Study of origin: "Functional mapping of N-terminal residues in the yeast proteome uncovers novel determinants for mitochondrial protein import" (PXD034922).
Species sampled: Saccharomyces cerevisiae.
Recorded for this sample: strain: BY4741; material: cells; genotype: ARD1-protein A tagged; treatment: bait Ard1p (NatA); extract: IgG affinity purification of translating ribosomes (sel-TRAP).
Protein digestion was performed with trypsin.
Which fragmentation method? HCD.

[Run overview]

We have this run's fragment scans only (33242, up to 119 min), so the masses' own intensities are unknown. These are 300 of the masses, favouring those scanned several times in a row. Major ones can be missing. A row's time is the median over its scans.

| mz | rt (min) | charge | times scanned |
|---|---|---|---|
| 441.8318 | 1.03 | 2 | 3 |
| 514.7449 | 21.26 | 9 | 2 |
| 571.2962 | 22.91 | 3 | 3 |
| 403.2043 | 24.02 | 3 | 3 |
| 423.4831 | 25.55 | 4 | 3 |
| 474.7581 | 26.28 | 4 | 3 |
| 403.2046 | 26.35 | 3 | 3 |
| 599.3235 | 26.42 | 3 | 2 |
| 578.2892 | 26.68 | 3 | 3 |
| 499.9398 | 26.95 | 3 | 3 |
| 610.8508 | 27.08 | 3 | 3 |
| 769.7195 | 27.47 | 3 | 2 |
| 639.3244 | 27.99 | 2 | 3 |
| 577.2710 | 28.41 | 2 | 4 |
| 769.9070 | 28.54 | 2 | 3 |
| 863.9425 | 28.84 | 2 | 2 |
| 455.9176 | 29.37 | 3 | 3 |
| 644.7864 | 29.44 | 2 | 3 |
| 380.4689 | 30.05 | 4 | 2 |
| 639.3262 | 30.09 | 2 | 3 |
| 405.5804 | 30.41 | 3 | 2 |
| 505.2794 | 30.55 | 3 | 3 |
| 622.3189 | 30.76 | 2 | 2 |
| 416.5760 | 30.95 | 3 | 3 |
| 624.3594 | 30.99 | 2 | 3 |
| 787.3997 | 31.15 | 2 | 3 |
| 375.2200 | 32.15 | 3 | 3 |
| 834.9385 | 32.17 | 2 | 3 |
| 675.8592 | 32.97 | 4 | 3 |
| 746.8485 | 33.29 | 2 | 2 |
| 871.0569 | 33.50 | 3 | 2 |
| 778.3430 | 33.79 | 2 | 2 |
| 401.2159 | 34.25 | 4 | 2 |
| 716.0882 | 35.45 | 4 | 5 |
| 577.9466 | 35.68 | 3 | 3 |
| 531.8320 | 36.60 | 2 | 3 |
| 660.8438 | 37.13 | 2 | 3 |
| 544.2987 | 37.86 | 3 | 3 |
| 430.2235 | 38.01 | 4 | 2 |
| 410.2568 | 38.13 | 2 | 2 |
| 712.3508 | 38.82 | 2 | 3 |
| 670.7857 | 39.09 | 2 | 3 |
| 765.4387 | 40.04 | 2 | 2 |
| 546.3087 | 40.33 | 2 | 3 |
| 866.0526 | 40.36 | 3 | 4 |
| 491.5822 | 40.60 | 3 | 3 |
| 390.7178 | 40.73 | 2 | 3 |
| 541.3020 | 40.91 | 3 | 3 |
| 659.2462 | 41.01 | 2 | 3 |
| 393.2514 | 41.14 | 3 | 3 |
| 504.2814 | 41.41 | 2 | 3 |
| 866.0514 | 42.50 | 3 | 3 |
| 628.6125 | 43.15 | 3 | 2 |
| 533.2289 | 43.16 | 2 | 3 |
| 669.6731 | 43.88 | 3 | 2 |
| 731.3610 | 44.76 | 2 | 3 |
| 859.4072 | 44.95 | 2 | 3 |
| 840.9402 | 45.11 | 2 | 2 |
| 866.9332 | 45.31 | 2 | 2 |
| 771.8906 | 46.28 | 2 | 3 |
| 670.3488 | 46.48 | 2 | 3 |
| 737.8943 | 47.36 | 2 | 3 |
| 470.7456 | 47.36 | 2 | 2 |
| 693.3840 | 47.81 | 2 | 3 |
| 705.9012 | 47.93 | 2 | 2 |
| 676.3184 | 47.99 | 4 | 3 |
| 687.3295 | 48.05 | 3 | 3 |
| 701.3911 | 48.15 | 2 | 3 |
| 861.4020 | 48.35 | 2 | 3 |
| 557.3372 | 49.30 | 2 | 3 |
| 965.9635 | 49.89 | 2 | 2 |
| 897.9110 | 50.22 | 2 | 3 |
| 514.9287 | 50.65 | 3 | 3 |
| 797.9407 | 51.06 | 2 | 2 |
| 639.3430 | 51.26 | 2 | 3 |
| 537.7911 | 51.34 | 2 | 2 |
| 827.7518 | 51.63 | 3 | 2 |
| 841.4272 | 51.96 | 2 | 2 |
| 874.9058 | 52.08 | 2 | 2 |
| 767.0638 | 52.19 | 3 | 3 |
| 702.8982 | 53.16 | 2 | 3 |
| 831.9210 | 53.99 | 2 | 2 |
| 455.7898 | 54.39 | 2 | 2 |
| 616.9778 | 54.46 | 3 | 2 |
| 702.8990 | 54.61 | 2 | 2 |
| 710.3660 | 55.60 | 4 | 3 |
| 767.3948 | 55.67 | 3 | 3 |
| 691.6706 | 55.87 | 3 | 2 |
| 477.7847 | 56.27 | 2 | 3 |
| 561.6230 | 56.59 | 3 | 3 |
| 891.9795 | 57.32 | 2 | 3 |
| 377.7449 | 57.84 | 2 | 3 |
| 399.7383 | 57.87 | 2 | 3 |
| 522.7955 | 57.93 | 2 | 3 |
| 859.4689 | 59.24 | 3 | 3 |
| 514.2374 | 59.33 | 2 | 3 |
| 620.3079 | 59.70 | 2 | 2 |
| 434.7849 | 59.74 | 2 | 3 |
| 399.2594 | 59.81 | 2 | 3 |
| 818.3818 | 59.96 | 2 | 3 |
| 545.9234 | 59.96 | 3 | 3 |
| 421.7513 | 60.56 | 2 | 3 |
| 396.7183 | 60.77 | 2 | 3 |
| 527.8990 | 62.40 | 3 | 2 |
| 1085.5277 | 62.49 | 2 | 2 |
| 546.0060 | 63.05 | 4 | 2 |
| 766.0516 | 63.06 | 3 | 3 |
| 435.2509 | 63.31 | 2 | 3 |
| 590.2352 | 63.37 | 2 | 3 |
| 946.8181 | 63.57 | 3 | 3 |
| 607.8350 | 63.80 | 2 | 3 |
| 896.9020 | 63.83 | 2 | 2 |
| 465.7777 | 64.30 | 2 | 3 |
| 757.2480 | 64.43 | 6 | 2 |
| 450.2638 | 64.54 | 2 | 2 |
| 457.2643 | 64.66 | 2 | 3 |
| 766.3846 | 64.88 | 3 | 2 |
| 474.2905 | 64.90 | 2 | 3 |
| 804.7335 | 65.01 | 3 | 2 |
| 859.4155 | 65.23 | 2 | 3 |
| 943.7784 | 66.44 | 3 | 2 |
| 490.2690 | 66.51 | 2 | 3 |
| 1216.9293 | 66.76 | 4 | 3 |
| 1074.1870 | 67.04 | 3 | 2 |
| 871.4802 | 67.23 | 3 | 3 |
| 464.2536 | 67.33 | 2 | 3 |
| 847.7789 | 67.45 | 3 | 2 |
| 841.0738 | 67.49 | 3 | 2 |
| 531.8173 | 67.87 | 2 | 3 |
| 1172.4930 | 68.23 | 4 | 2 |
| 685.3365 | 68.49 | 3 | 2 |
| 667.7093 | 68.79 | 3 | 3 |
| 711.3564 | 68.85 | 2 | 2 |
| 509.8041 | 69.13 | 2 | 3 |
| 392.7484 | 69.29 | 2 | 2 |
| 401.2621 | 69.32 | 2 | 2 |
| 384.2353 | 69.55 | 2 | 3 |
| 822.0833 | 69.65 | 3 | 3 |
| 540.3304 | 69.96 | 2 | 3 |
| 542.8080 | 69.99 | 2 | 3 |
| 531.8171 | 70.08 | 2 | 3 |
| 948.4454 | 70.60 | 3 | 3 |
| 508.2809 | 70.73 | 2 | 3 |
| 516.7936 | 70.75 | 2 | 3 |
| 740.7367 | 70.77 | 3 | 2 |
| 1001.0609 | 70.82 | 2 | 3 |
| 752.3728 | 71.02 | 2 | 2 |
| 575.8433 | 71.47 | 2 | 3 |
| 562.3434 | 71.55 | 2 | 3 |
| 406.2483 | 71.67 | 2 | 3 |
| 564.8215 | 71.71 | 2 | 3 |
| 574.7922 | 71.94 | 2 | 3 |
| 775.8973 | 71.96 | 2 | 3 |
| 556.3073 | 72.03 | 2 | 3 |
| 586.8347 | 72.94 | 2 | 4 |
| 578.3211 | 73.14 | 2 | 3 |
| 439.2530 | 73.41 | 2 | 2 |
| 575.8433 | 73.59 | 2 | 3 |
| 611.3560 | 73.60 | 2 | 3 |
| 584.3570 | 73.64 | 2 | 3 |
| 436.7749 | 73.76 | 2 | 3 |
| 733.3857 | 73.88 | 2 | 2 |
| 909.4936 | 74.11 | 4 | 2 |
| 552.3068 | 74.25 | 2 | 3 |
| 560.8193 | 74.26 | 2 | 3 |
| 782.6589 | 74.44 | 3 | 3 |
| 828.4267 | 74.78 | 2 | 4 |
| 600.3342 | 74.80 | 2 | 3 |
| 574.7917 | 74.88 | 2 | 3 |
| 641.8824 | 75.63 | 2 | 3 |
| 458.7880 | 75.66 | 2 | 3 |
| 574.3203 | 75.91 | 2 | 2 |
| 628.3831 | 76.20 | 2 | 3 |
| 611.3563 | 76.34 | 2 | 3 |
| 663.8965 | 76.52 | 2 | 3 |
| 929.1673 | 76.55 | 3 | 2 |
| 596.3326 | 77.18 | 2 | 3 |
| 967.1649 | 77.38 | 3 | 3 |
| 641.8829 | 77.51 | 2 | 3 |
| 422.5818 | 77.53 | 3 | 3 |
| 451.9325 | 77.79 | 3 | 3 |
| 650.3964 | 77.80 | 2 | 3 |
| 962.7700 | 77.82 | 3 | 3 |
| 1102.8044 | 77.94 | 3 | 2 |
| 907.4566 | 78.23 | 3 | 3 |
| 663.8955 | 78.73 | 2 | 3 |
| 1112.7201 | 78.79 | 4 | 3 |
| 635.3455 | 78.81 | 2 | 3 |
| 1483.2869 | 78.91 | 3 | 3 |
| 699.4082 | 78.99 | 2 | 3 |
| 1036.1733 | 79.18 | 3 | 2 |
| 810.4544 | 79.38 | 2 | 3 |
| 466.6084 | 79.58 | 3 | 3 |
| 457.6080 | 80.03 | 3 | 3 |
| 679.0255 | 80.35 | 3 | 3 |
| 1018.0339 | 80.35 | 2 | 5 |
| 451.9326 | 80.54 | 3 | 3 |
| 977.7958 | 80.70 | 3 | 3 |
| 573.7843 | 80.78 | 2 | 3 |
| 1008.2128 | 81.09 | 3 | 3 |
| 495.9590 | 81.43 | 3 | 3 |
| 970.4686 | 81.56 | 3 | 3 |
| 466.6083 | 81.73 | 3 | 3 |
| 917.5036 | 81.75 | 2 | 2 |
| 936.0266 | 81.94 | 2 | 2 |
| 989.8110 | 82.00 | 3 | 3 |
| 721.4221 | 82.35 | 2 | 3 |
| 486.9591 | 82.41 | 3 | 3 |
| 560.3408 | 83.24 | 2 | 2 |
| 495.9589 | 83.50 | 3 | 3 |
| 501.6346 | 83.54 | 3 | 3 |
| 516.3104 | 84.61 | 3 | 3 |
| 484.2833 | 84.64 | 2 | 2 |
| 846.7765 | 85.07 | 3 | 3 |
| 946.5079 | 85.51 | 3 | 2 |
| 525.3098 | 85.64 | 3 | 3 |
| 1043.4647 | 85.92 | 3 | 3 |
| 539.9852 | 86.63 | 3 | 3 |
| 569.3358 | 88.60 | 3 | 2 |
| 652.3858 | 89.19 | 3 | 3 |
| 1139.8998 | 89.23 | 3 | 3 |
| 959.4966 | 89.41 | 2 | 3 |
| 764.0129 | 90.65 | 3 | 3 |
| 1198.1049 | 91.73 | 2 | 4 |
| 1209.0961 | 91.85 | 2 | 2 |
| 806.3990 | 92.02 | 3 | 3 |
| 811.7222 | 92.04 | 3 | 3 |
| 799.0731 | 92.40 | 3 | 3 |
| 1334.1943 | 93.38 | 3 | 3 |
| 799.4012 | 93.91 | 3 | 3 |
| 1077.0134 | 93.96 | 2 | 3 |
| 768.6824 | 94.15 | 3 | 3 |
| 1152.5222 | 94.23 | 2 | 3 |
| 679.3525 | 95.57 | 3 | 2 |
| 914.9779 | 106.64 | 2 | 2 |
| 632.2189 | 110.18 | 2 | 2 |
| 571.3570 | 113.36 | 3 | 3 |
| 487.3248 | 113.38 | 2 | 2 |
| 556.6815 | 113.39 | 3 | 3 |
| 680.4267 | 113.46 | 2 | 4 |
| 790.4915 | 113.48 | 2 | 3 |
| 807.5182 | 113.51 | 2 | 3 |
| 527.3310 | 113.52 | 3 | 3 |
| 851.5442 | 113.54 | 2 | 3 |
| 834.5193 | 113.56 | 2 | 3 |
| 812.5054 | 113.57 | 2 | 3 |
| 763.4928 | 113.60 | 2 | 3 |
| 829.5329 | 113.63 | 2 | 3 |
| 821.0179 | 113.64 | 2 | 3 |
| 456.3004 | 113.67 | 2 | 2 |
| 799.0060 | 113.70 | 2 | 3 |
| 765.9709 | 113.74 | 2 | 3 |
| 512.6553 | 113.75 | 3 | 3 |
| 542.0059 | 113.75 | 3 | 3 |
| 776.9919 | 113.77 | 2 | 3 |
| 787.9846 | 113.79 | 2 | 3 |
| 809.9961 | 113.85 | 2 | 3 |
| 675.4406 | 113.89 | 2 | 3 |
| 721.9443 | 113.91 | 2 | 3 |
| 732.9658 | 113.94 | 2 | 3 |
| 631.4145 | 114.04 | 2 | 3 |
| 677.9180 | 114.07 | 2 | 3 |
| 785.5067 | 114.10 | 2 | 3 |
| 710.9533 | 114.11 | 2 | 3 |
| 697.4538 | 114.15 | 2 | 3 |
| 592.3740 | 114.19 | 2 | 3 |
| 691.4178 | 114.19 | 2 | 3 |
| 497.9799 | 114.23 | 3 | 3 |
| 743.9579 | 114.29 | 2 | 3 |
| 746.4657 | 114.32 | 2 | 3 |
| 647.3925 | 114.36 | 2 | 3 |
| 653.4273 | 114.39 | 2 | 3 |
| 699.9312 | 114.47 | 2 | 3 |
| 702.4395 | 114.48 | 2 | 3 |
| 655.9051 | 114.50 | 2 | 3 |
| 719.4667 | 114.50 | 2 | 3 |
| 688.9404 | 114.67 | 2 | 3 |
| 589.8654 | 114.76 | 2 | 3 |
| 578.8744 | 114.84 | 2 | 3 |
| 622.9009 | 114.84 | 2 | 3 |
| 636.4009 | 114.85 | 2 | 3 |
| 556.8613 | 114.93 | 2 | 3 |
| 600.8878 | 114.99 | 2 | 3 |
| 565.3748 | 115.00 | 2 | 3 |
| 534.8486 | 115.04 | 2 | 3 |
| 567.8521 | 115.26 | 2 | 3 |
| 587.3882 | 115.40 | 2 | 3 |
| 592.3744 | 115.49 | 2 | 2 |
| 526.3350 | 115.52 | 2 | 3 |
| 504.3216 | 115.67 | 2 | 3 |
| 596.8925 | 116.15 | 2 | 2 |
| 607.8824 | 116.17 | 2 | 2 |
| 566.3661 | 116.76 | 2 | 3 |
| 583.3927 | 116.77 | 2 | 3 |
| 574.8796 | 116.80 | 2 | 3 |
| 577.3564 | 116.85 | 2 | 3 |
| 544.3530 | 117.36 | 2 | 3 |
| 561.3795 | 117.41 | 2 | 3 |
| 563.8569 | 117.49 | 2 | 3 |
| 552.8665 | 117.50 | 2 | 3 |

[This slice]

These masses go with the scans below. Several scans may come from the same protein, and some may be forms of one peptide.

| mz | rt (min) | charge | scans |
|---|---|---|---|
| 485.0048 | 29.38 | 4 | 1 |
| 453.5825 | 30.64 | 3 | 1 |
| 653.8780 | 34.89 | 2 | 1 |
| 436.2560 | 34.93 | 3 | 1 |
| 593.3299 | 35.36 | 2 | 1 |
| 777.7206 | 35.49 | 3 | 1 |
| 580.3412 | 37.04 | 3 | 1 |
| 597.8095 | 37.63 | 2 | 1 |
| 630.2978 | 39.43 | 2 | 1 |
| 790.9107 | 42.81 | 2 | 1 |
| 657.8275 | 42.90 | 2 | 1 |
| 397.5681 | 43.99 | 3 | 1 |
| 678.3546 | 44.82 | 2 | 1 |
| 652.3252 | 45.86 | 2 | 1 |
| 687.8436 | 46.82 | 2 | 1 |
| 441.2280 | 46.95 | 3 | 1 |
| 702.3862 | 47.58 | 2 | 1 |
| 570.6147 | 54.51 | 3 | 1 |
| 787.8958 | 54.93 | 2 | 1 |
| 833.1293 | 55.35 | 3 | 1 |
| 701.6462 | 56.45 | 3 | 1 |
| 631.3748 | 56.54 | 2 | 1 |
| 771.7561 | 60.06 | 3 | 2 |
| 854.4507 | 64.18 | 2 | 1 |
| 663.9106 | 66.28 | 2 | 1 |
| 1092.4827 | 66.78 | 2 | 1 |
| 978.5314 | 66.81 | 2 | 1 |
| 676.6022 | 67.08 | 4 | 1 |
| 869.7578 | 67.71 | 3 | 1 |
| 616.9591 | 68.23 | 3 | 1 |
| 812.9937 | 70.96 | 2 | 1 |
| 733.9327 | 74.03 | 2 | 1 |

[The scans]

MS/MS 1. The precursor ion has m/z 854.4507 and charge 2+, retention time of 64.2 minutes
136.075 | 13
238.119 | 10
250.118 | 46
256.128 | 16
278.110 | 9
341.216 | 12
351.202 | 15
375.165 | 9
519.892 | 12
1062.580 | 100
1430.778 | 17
Assignments: 136.075 is immonium Y, 238.119 is internal PAS-H2O, 250.118 is a2, 256.128 is internal PAS, 278.110 is b2, 375.165 is b3, 1062.580 is y10, 1430.778 is y14
Likeliest peptide: NYPASLPGIVVSTFDK (confidence 60%); or anything else (confidence 40%)

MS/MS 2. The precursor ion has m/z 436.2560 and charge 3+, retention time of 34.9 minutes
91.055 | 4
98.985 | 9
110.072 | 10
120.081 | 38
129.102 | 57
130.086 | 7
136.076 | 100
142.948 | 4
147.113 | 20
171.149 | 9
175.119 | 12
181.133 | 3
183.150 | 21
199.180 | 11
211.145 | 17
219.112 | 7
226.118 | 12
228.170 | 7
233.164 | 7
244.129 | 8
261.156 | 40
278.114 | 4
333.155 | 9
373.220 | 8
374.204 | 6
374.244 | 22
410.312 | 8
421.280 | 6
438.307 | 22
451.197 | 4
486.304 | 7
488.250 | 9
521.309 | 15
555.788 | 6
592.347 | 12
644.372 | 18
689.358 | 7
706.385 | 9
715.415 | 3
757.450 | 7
Assignments: 120.081 is immonium F, 129.102 is y1-H2O, 130.086 is y1-NH3, 136.076 is immonium Y, 147.113 is y1, 211.145 is b2-NH3, 219.112 is internal AF, 228.170 is b2, 244.129 is y2-NH3, 261.156 is y2, 278.114 is internal YN, 333.155 is internal NAF, 374.244 is y3, 410.312 is a4, 421.280 is b4-NH3, 438.307 is b4, 488.250 is internal PIYN, 521.309 is y4, 592.347 is y5, 689.358 is y6-NH3, 706.385 is y6, 715.415 is b6
Likeliest peptide: KVPIYNAFINK (confidence 99%)

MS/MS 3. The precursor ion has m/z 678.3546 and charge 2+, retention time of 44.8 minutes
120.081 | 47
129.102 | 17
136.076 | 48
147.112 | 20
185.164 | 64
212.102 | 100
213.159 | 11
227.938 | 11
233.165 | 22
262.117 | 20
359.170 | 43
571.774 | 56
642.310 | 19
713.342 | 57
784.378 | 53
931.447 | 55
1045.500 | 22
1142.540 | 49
Assignments: 120.081 is immonium F, 129.102 is y1-H2O, 147.112 is y1, 185.164 is a2, 212.102 is internal PN, 213.159 is b2, 262.117 is internal NF, 359.170 is internal PNF, 571.774 is y11 2+, 642.310 is y6, 713.342 is y7, 784.378 is y8, 931.447 is y9, 1045.500 is y10, 1142.540 is y11
Likeliest peptide: VLPNFAASSFSSK at M+1 (confidence 99%)

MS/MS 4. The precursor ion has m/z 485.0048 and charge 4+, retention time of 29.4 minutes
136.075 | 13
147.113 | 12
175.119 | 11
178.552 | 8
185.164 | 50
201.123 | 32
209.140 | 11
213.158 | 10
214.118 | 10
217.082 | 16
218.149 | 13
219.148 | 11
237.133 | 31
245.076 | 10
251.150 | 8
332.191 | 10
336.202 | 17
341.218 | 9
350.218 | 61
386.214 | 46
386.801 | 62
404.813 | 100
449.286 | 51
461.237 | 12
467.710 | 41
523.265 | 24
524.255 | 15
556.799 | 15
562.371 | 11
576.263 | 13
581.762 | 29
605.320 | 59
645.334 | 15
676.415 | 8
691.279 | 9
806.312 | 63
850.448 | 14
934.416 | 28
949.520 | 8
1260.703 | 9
Assignments: 147.113 is y1, 185.164 is a2, 201.123 is y2-NH3, 209.140 is internal VH-CO, 213.158 is b2, 214.118 is internal NV, 217.082 is internal DE-CO, 218.149 is y2, 237.133 is internal VH, 245.076 is internal DE, 332.191 is y3, 336.202 is internal VHV, 350.218 is b3, 449.286 is b4, 461.237 is y4, 467.710 is y8 2+, 524.255 is y9 2+, 562.371 is b5, 576.263 is y5, 581.762 is y10 2+, 676.415 is b6, 691.279 is y6, 806.312 is y7, 934.416 is y8
Likeliest peptide: IVHVINVDIKDDDENAK (confidence 99%)

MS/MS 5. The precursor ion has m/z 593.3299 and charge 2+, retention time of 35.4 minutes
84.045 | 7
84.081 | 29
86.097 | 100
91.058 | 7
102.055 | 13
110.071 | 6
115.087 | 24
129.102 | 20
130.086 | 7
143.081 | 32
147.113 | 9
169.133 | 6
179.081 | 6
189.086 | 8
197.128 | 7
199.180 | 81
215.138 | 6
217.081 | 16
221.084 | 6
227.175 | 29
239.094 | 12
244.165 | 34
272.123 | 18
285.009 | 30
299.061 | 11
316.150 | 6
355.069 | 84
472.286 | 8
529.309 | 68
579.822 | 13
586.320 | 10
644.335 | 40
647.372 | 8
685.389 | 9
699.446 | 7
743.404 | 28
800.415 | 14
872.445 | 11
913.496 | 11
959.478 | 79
Assignments: 84.045 is immonium E-H2O, 86.097 is immonium L/I, 102.055 is immonium E, 189.086 is internal SE-CO, 199.180 is a2, 217.081 is internal SE, 227.175 is b2, 272.123 is internal VDG, 316.150 is internal SEV, 472.286 is y4, 529.309 is y5, 644.335 is y6, 743.404 is y7, 872.445 is y8, 959.478 is y9
Likeliest peptide: LLSEVDGPISR (confidence 99%)

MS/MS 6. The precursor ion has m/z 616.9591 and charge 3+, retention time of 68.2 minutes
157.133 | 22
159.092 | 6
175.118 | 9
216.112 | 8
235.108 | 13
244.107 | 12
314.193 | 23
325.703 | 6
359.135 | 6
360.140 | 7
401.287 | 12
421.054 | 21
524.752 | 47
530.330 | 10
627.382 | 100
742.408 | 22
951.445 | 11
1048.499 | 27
Assignments: 159.092 is immonium W, 175.118 is y1, 216.112 is a2, 244.107 is b2, 314.193 is y5 2+, 359.135 is b3, 360.140 is internal ETE, 401.287 is y3, 530.330 is y4, 627.382 is y5, 742.408 is y6
Likeliest peptide: GWDFETEEIDPELLR (confidence 99%)

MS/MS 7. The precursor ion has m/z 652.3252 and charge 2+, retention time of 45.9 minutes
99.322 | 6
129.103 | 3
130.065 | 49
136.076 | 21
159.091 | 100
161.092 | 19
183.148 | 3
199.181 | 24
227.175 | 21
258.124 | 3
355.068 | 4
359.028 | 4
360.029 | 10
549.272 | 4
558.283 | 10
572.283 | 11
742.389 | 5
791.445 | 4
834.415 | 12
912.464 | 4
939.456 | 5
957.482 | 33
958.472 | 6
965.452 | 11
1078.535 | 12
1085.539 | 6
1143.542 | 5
Assignments: 136.076 is immonium Y, 159.091 is immonium W, 161.092 is y2, 258.124 is internal WA, 572.283 is b5, 742.389 is b7, 957.482 is b9
Likeliest peptide: YGITHGLTNWAA (confidence 85%); or anything else (confidence 15%)

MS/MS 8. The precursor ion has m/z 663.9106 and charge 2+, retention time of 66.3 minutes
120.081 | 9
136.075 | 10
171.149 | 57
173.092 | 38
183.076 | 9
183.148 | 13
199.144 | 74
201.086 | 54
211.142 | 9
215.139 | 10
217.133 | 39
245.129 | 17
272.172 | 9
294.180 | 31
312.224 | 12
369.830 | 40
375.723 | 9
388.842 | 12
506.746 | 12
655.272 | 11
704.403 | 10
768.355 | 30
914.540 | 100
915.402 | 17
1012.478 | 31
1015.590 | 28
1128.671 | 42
Assignments: 120.081 is immonium F, 171.149 is a2, 183.148 is internal PL-CO, 199.144 is b2, 211.142 is internal PL, 215.139 is internal LT, 272.172 is y2, 312.224 is b3, 704.403 is y6, 914.540 is y8, 1015.590 is y9, 1128.671 is y10
Likeliest peptide: VVLTPLTFALPR (confidence 90%)

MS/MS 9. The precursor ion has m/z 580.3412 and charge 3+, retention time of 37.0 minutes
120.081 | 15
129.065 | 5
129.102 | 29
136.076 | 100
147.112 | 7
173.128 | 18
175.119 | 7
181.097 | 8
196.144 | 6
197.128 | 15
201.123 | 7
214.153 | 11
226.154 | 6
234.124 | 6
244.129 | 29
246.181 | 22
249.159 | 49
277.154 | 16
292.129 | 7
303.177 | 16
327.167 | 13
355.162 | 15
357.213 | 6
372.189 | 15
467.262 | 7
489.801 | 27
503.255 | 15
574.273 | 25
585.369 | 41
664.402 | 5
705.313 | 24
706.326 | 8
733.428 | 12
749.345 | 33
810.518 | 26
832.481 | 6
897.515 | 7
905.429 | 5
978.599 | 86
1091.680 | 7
Assignments: 129.102 is y1-H2O, 136.076 is immonium Y, 147.112 is y1, 226.154 is internal PK, 244.129 is internal SGV, 246.181 is y2, 249.159 is a2, 277.154 is b2, 292.129 is internal YQ, 357.213 is y3-H2O, 372.189 is internal QSGV, 489.801 is y9 2+, 664.402 is internal PKPIEV, 978.599 is y9, 1091.680 is y10
Likeliest peptide: IYQSGVIPAPKPIEVK (confidence 90%)

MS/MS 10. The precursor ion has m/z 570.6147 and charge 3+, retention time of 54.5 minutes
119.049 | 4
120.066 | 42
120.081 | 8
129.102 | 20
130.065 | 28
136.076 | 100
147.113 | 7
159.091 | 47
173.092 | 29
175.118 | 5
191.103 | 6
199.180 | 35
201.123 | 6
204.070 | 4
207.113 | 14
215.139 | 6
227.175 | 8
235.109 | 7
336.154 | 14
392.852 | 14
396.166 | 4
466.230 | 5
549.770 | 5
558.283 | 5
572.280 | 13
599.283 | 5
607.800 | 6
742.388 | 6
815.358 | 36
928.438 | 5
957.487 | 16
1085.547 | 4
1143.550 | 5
Against scan 7, this peptide measures about 406.19 Da heavier. Shared peaks include scan 7's b5, b7 and b9.
Assignments: 120.066 is y1, 136.076 is immonium Y, 159.091 is immonium W, 173.092 is y2-H2O, 191.103 is y2, 207.113 is internal AY-CO, 215.139 is internal IT, 235.109 is internal AY, 336.154 is y3-H2O, 572.280 is b5, 599.283 is b11-NH3 2+, 607.800 is b11 2+, 742.388 is b7, 957.487 is b9, 1143.550 is b10
Likeliest peptide: YGITHGLTNWAAAYAT (confidence 90%)

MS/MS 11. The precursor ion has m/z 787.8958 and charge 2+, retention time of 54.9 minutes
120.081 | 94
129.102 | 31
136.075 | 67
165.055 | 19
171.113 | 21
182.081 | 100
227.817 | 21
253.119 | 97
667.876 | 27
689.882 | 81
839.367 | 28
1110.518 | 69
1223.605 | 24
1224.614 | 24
Assignments: 120.081 is immonium F, 136.075 is immonium Y, 171.113 is internal VA, 182.081 is y1, 253.119 is y2, 839.367 is b7, 1110.518 is b10, 1223.605 is b11, 1224.614 is b11 13C
Likeliest peptide: FKGDYNNISALVAY (confidence 90%)

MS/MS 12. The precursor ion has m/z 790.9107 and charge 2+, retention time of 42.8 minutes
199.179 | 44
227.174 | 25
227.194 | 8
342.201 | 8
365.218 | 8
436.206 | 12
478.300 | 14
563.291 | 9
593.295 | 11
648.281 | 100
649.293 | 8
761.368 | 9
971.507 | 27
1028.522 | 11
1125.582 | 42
Assignments: 199.179 is a2, 227.174 is b2, 342.201 is b3, 365.218 is internal PGPL, 436.206 is y4, 478.300 is internal PGPLI, 563.291 is y11 2+, 593.295 is b6-NH3, 648.281 is y6, 761.368 is y7, 971.507 is y9, 1028.522 is y10, 1125.582 is y11
Likeliest peptide: IIDNPGPLIPDSDSK (confidence 99%)

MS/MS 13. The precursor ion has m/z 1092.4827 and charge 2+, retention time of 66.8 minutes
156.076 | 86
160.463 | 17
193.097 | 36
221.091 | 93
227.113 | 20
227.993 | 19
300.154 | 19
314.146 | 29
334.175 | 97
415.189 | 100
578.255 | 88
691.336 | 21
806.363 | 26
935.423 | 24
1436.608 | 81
Assignments: 156.076 is y1, 193.097 is a2, 221.091 is b2, 227.113 is y2, 300.154 is internal LAD, 314.146 is y3, 334.175 is b3, 415.189 is y4, 578.255 is y5, 691.336 is y6, 806.363 is y7, 1436.608 is y13
Likeliest peptide: GYLADDIDADSLEDIYTSAH (confidence 99%)

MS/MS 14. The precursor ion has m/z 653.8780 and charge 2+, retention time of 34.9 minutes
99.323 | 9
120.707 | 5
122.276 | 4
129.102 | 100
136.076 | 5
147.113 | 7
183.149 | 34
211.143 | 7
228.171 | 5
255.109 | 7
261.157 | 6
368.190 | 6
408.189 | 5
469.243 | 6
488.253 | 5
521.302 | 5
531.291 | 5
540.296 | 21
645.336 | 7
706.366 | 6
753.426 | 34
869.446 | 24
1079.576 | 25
The same neutral mass as scan 2, in a different charge state and at about the same time. Recurring here: scan 2's b2, y1, y2 and y4.
Assignments: 129.102 is y1-H2O, 136.076 is immonium Y, 147.113 is y1, 211.143 is b2-NH3, 228.171 is b2, 261.157 is y2, 521.302 is y4, 540.296 is y9 2+, 869.446 is y7, 1079.576 is y9
Likeliest peptide: KVPIYNAFINK (confidence 99%)

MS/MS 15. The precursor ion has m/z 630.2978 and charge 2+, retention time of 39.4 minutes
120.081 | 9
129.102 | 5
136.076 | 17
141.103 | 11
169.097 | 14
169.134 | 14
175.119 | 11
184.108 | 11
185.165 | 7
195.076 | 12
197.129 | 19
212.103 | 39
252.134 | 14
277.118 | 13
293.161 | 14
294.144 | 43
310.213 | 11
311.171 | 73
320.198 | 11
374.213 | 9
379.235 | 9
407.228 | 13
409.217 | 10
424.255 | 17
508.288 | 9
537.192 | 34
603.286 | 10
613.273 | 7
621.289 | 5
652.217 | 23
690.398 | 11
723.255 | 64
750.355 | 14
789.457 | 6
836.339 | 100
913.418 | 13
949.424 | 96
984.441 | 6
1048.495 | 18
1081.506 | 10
Assignments: none made
Likeliest peptide: unknown

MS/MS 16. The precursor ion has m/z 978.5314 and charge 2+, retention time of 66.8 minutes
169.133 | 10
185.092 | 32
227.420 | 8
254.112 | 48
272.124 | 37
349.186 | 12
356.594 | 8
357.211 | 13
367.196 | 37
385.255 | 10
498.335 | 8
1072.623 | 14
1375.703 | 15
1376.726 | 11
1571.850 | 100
Assignments: 185.092 is b2, 254.112 is b3-H2O, 272.124 is b3, 367.196 is b4-H2O, 385.255 is y3, 498.335 is y4, 1072.623 is y9, 1375.703 is y12, 1571.850 is y14
Likeliest peptide: SPSIPVSSEFANELLPIR (confidence 90%)

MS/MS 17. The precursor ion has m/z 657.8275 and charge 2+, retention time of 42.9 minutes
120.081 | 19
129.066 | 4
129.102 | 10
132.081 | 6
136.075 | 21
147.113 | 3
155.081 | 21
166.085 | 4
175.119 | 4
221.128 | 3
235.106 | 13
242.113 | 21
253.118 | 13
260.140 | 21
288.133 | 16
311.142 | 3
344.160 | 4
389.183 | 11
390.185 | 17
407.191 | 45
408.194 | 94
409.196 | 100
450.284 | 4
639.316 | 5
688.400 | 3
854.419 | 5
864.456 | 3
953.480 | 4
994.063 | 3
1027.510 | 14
Assignments: 120.081 is immonium F, 129.102 is y1-H2O, 136.075 is immonium Y, 147.113 is y1, 260.140 is a2, 288.133 is b2, 450.284 is y3, 864.456 is y7, 1027.510 is y8
Likeliest peptide: TWYALDDFRK (confidence 90%)

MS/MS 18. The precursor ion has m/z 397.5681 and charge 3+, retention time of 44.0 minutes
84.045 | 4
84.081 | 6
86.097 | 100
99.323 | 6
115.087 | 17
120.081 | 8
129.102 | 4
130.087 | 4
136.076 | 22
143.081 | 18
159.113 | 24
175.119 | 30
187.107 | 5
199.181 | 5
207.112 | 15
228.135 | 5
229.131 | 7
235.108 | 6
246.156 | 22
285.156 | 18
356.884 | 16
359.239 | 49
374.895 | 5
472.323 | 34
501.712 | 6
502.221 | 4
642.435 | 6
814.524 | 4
Assignments: 86.097 is immonium L/I, 115.087 is a2, 136.076 is immonium Y, 143.081 is b2, 175.119 is y1, 207.112 is internal AY-CO, 229.131 is y2-NH3, 235.108 is internal AY, 246.156 is y2, 359.239 is y3, 472.323 is y4, 642.435 is y6, 814.524 is y8
Likeliest peptide: AAAYATGLLIAR (confidence 99%)

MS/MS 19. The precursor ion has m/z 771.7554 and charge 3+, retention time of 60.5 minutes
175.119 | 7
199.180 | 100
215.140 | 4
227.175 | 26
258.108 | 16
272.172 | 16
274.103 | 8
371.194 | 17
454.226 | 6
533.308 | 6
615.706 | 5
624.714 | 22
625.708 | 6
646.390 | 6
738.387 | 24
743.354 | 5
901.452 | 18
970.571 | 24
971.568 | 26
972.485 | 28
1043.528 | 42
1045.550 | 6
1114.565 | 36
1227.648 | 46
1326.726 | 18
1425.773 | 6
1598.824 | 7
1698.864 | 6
Assignments: 175.119 is y1, 199.180 is a2, 215.140 is internal TI, 227.175 is b2, 272.172 is y2, 274.103 is internal TGD, 371.194 is internal GDVV, 738.387 is y6, 901.452 is y7, 972.485 is y8, 1043.528 is y9, 1114.565 is y10, 1227.648 is y11, 1326.726 is y12, 1425.773 is y13, 1698.864 is y16
Likeliest peptide: IISSTITGDVVLAAAYSHELPR (confidence 99%)

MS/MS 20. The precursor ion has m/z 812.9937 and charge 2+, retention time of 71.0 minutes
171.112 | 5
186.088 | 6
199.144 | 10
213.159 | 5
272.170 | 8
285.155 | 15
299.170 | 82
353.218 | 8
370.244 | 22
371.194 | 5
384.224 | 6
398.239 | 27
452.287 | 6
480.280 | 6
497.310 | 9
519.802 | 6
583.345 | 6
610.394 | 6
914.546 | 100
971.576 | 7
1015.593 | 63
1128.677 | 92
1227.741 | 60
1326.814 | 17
Against scan 8, this peptide measures about 298.17 Da heavier. Shared peaks include that scan's y2, y8, y9 and y10. Moved by the same mass: that scan's b2 to 497.310 (b5 here), b3 to 610.394 (b6 here).
Assignments: 171.112 is b2, 186.088 is internal GQ, 199.144 is internal VV, 213.159 is internal VL, 272.170 is y2, 285.155 is internal GQV, 299.170 is b3, 370.244 is a4, 384.224 is internal GQVV, 398.239 is b4, 480.280 is b5-NH3, 497.310 is b5, 610.394 is b6, 914.546 is y8, 1015.593 is y9, 1128.677 is y10, 1227.741 is y11, 1326.814 is y12
Likeliest peptide: LGQVVLTPLTFALPR (confidence 99%)

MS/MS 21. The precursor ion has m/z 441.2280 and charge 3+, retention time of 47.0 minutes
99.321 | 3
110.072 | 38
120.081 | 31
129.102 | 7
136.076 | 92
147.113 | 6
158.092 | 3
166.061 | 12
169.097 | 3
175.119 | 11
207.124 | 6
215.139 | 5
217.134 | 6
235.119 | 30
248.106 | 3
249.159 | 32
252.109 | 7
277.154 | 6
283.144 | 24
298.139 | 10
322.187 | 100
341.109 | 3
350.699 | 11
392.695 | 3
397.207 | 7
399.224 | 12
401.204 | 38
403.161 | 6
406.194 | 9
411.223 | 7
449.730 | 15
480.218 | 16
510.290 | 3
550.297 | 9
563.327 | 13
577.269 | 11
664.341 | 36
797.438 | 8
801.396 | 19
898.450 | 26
Assignments: 110.072 is immonium H, 120.081 is immonium F, 136.076 is immonium Y, 158.092 is y1-NH3, 175.119 is y1, 207.124 is internal PH-CO, 235.119 is internal PH, 249.159 is a2, 252.109 is internal HN, 277.154 is b2, 322.187 is y2, 392.695 is y6-NH3 2+, 401.204 is y6 2+, 449.730 is y7 2+, 480.218 is internal HNLD, 550.297 is y4, 577.269 is internal PHNLD, 664.341 is y5, 801.396 is y6, 898.450 is y7
Likeliest peptide: LYFPHNLDFR (confidence 99%)

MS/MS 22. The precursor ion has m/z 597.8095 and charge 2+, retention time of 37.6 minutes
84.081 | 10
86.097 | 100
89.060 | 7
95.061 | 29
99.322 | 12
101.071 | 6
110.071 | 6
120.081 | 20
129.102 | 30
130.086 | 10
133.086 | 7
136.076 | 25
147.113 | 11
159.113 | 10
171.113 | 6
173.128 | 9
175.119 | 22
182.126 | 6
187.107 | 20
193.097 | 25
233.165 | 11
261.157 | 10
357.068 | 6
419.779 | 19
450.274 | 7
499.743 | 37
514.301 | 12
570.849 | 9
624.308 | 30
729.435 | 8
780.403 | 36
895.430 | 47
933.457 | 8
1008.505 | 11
Assignments: 86.097 is immonium L/I, 120.081 is immonium F, 159.113 is a2, 175.119 is y1, 187.107 is b2, 624.308 is y5, 780.403 is y7, 895.430 is y8, 1008.505 is y9
Likeliest peptide: VSIDGVSTFNR (confidence 99%)

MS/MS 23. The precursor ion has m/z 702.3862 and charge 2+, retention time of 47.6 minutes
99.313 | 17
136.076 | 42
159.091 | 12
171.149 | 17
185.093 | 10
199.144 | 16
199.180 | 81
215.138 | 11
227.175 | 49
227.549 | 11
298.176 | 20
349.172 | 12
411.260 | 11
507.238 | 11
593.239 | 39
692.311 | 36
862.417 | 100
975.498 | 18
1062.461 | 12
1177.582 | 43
Assignments: 199.180 is a2, 215.138 is internal LT, 227.175 is b2, 349.172 is y3, 411.260 is b4-H2O, 593.239 is y5, 692.311 is y6, 862.417 is y8, 975.498 is y9, 1177.582 is y11
Likeliest peptide: ILTTIGLVDESDK (confidence 99%)

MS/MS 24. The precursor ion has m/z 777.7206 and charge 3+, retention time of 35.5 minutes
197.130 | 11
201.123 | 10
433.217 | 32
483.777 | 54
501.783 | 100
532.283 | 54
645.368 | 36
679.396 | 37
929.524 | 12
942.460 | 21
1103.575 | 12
Assignments: 433.217 is y4, 532.283 is y5, 645.368 is y6, 929.524 is y9, 1103.575 is y11
Likeliest peptide: TSN[+0.9840]TTHANSISLSSGNLIVGSNR (confidence 30%); or TSNTTHAN[+0.9840]SISLSSGNLIVGSNR (confidence 30%); or anything else (confidence 40%)

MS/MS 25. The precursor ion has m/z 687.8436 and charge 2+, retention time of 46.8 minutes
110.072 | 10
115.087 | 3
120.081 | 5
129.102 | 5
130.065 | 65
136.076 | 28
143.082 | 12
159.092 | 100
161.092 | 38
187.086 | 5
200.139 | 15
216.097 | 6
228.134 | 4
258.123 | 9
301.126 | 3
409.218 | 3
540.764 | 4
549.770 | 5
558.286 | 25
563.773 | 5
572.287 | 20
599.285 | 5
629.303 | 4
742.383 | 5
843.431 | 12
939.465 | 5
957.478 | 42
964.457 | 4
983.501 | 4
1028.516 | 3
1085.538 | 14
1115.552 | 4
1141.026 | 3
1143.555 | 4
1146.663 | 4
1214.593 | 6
Compared with scan 7, the neutral mass is about 71.04 Da heavier. The peaks in common include scan 7's b5, b7, b9 and y2.
Assignments: 110.072 is immonium H, 136.076 is immonium Y, 143.082 is y2-H2O, 159.092 is immonium W, 161.092 is y2, 216.097 is internal TN, 258.123 is internal WA, 301.126 is internal NW, 409.218 is internal GITH, 563.773 is b10-NH3 2+, 572.287 is b5, 599.285 is b11-NH3 2+, 629.303 is b6, 742.383 is b7, 843.431 is b8, 939.465 is b9-H2O, 957.478 is b9, 1143.555 is b10, 1214.593 is b11
Likeliest peptide: YGITHGLTNWAAA (confidence 99%)

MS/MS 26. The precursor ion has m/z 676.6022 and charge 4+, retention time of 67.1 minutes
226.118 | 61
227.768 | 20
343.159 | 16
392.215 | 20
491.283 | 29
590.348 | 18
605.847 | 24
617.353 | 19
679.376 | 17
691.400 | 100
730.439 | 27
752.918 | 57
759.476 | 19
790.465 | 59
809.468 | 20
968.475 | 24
Assignments: 343.159 is b4, 392.215 is y4, 491.283 is y5, 590.348 is y6, 691.400 is y7, 790.465 is y8, 968.475 is b11
Likeliest peptide: VDGAVGNLGNAIEVTEDGSIVTVVSSAK at M+2 (confidence 85%); or anything else (confidence 15%)

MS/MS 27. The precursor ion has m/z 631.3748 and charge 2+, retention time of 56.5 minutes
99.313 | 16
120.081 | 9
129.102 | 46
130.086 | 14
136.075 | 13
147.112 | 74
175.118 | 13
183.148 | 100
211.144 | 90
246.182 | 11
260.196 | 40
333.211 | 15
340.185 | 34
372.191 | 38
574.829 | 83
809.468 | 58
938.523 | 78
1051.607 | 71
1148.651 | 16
Assignments: 129.102 is y1-H2O, 130.086 is y1-NH3, 136.075 is immonium Y, 147.112 is y1, 183.148 is a2, 211.144 is b2, 246.182 is y2, 333.211 is y3, 340.185 is internal PLE, 574.829 is y10 2+, 809.468 is y7, 938.523 is y8, 1051.607 is y9, 1148.651 is y10
Likeliest peptide: IPLESLYLSVK (confidence 99%)

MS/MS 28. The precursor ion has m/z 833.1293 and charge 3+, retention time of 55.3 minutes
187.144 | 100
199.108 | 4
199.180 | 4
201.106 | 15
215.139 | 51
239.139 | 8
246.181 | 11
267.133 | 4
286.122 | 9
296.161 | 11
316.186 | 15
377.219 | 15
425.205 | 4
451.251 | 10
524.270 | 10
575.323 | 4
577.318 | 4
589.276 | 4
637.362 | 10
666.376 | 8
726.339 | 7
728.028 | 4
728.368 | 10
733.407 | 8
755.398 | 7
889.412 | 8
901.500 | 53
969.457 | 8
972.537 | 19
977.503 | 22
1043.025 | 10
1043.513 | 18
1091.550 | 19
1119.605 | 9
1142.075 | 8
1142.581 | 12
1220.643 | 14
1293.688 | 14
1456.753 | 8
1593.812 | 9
Assignments: none made
Likeliest peptide: none found

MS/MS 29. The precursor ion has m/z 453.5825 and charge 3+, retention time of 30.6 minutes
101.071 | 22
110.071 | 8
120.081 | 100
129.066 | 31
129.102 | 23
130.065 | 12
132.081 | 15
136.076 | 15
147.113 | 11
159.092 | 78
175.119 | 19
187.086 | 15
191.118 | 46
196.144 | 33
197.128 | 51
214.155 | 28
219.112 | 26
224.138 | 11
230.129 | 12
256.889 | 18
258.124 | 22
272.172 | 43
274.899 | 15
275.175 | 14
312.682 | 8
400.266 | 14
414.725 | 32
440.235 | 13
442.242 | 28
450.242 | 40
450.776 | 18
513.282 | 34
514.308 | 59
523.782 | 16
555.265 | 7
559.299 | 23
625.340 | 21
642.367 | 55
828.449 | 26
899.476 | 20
Assignments: 101.071 is a1, 120.081 is immonium F, 159.092 is immonium W, 175.119 is y1, 191.118 is internal AF-CO, 214.155 is a2, 219.112 is internal AF, 224.138 is b2-H2O, 230.129 is internal AW-CO, 258.124 is internal AW, 272.172 is y2, 400.266 is y3, 414.725 is y6 2+, 442.242 is b4-H2O, 450.242 is y7 2+, 513.282 is b5-H2O, 514.308 is y4, 523.782 is y8 2+, 559.299 is y9 2+, 625.340 is y5-NH3, 642.367 is y5, 828.449 is y6, 899.476 is y7
Likeliest peptide: QIAFAWQNKPR (confidence 99%)

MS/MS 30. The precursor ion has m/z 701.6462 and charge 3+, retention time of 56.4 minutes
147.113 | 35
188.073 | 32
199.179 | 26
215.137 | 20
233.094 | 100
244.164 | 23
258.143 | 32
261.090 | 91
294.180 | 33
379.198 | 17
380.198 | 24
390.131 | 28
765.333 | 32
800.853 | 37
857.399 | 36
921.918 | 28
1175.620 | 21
Assignments: 147.113 is y1, 233.094 is a2, 261.090 is b2, 294.180 is y2, 390.131 is b3, 765.333 is y12 2+, 800.853 is y13 2+, 857.399 is y14 2+, 921.918 is y15 2+
Likeliest peptide: MEELADDDEERFSELFK (confidence 90%)

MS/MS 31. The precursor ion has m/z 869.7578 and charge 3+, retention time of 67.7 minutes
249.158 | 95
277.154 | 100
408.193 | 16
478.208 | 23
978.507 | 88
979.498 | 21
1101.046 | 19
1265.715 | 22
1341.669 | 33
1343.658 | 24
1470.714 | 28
Assignments: 249.158 is a2, 277.154 is b2, 408.193 is b3, 978.507 is y8, 1341.669 is y11, 1470.714 is y12
Likeliest peptide: LYMIDVSQSVEPEHPMSLDFLR at M+1 (confidence 55%); or anything else (confidence 45%)

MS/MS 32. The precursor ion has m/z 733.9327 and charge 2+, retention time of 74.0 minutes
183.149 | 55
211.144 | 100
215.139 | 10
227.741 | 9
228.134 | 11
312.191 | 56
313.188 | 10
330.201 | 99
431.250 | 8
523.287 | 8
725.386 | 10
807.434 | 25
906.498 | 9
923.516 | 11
Assignments: 183.149 is internal PL-CO, 211.144 is internal PL, 215.139 is y2-H2O, 228.134 is internal IN, 312.191 is y3-H2O, 313.188 is b3, 330.201 is y3, 431.250 is y4, 523.287 is b5-NH3, 725.386 is b7, 807.434 is b8-NH3, 906.498 is b9-NH3, 923.516 is b9
Likeliest peptide: QAINLGQVVLTPLT (confidence 90%)

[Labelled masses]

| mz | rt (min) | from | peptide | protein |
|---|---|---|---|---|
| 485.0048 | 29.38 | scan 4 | IVHVINVDIKDDDENAK | SSU72 |
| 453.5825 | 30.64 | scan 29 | QIAFAWQNKPR | PXP1 |
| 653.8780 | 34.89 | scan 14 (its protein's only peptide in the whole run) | KVPIYNAFINK | UTP5 (rests on one peptide) |
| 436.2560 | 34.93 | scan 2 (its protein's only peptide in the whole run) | KVPIYNAFINK | UTP5 (rests on one peptide) |
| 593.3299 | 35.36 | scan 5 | LLSEVDGPISR | YLR419W |
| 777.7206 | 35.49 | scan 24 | TSN[+0.9840]TTHANSISLSSGNLIVGSNR (only a guess) | IML1, if the peptide is right |
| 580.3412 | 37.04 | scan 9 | IYQSGVIPAPKPIEVK | RIO1 |
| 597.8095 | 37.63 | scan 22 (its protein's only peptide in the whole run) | VSIDGVSTFNR | YOL036W (rests on one peptide) |
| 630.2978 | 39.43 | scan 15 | unlabelled | - |
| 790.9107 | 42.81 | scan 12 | IIDNPGPLIPDSDSK | YLR419W |
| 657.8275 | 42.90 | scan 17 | TWYALDDFRK | YLR419W |
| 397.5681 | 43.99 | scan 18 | AAAYATGLLIAR | RPL5 |
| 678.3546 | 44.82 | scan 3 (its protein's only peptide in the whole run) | VLPNFAASSFSSK at M+1 | IRA1 (rests on one peptide) |
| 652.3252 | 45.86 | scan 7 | YGITHGLTNWAA | RPL5 |
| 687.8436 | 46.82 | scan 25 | YGITHGLTNWAAA | RPL5 |
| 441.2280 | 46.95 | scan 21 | LYFPHNLDFR | RPO41 |
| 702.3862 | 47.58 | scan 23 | ILTTIGLVDESDK | YLR419W |
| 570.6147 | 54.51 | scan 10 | YGITHGLTNWAAAYAT | RPL5 |
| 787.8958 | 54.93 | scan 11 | FKGDYNNISALVAY | RIO1 |
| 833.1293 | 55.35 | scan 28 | unlabelled | - |
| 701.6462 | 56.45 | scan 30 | MEELADDDEERFSELFK | RPL5 |
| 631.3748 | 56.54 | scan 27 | IPLESLYLSVK | YLR419W |
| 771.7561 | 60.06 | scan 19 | IISSTITGDVVLAAAYSHELPR | RPL5 |
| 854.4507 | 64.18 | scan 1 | NYPASLPGIVVSTFDK (uncertain) | YLR419W, if the peptide is right |
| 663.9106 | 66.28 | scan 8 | VVLTPLTFALPR | RPL14A (or a close relative) |
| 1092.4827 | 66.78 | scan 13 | GYLADDIDADSLEDIYTSAH | RPL5 |
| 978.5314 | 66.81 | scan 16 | SPSIPVSSEFANELLPIR | IML1 |
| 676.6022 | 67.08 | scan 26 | VDGAVGNLGNAIEVTEDGSIVTVVSSAK at M+2 | RPL22B |
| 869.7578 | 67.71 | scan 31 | LYMIDVSQSVEPEHPMSLDFLR at M+1 (uncertain) | RIO1, if the peptide is right |
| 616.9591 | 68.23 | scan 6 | GWDFETEEIDPELLR | RPL5 |
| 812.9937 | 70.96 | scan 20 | LGQVVLTPLTFALPR | RPL14A (or a close relative) |
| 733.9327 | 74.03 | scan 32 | QAINLGQVVLTPLT | RPL14A (or a close relative) |

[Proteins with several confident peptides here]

- Scans 5, 12, 17, 23 and 27: 5 peptides of Putative ATP-dependent RNA helicase YLR419W (YLR419W, Q06698). These scans cover residues 164-173, 531-545, 1007-1017, 1046-1058 and 1304-1314 of its 1435 residues. Scan 1 may belong here too.
- Scans 6, 7, 10, 13, 18, 19, 25 and 30: 8 peptides of Large ribosomal subunit protein uL18 (RPL5, P26321). These scans cover residues 64-107, 182-196 and 208-244 of its 297 residues.
- Scans 8, 20 and 32: 3 peptides of Large ribosomal subunit protein eL14A (RPL14A, P36105). These scans cover residues 56-74 of its 138 residues. Each could also come from a close relative.
- Scans 9 and 11: 2 peptides of Serine/threonine-protein kinase RIO1 (RIO1, Q12196). These scans cover residues 174-189 and 313-326 of its 484 residues. Scan 31 may belong here too.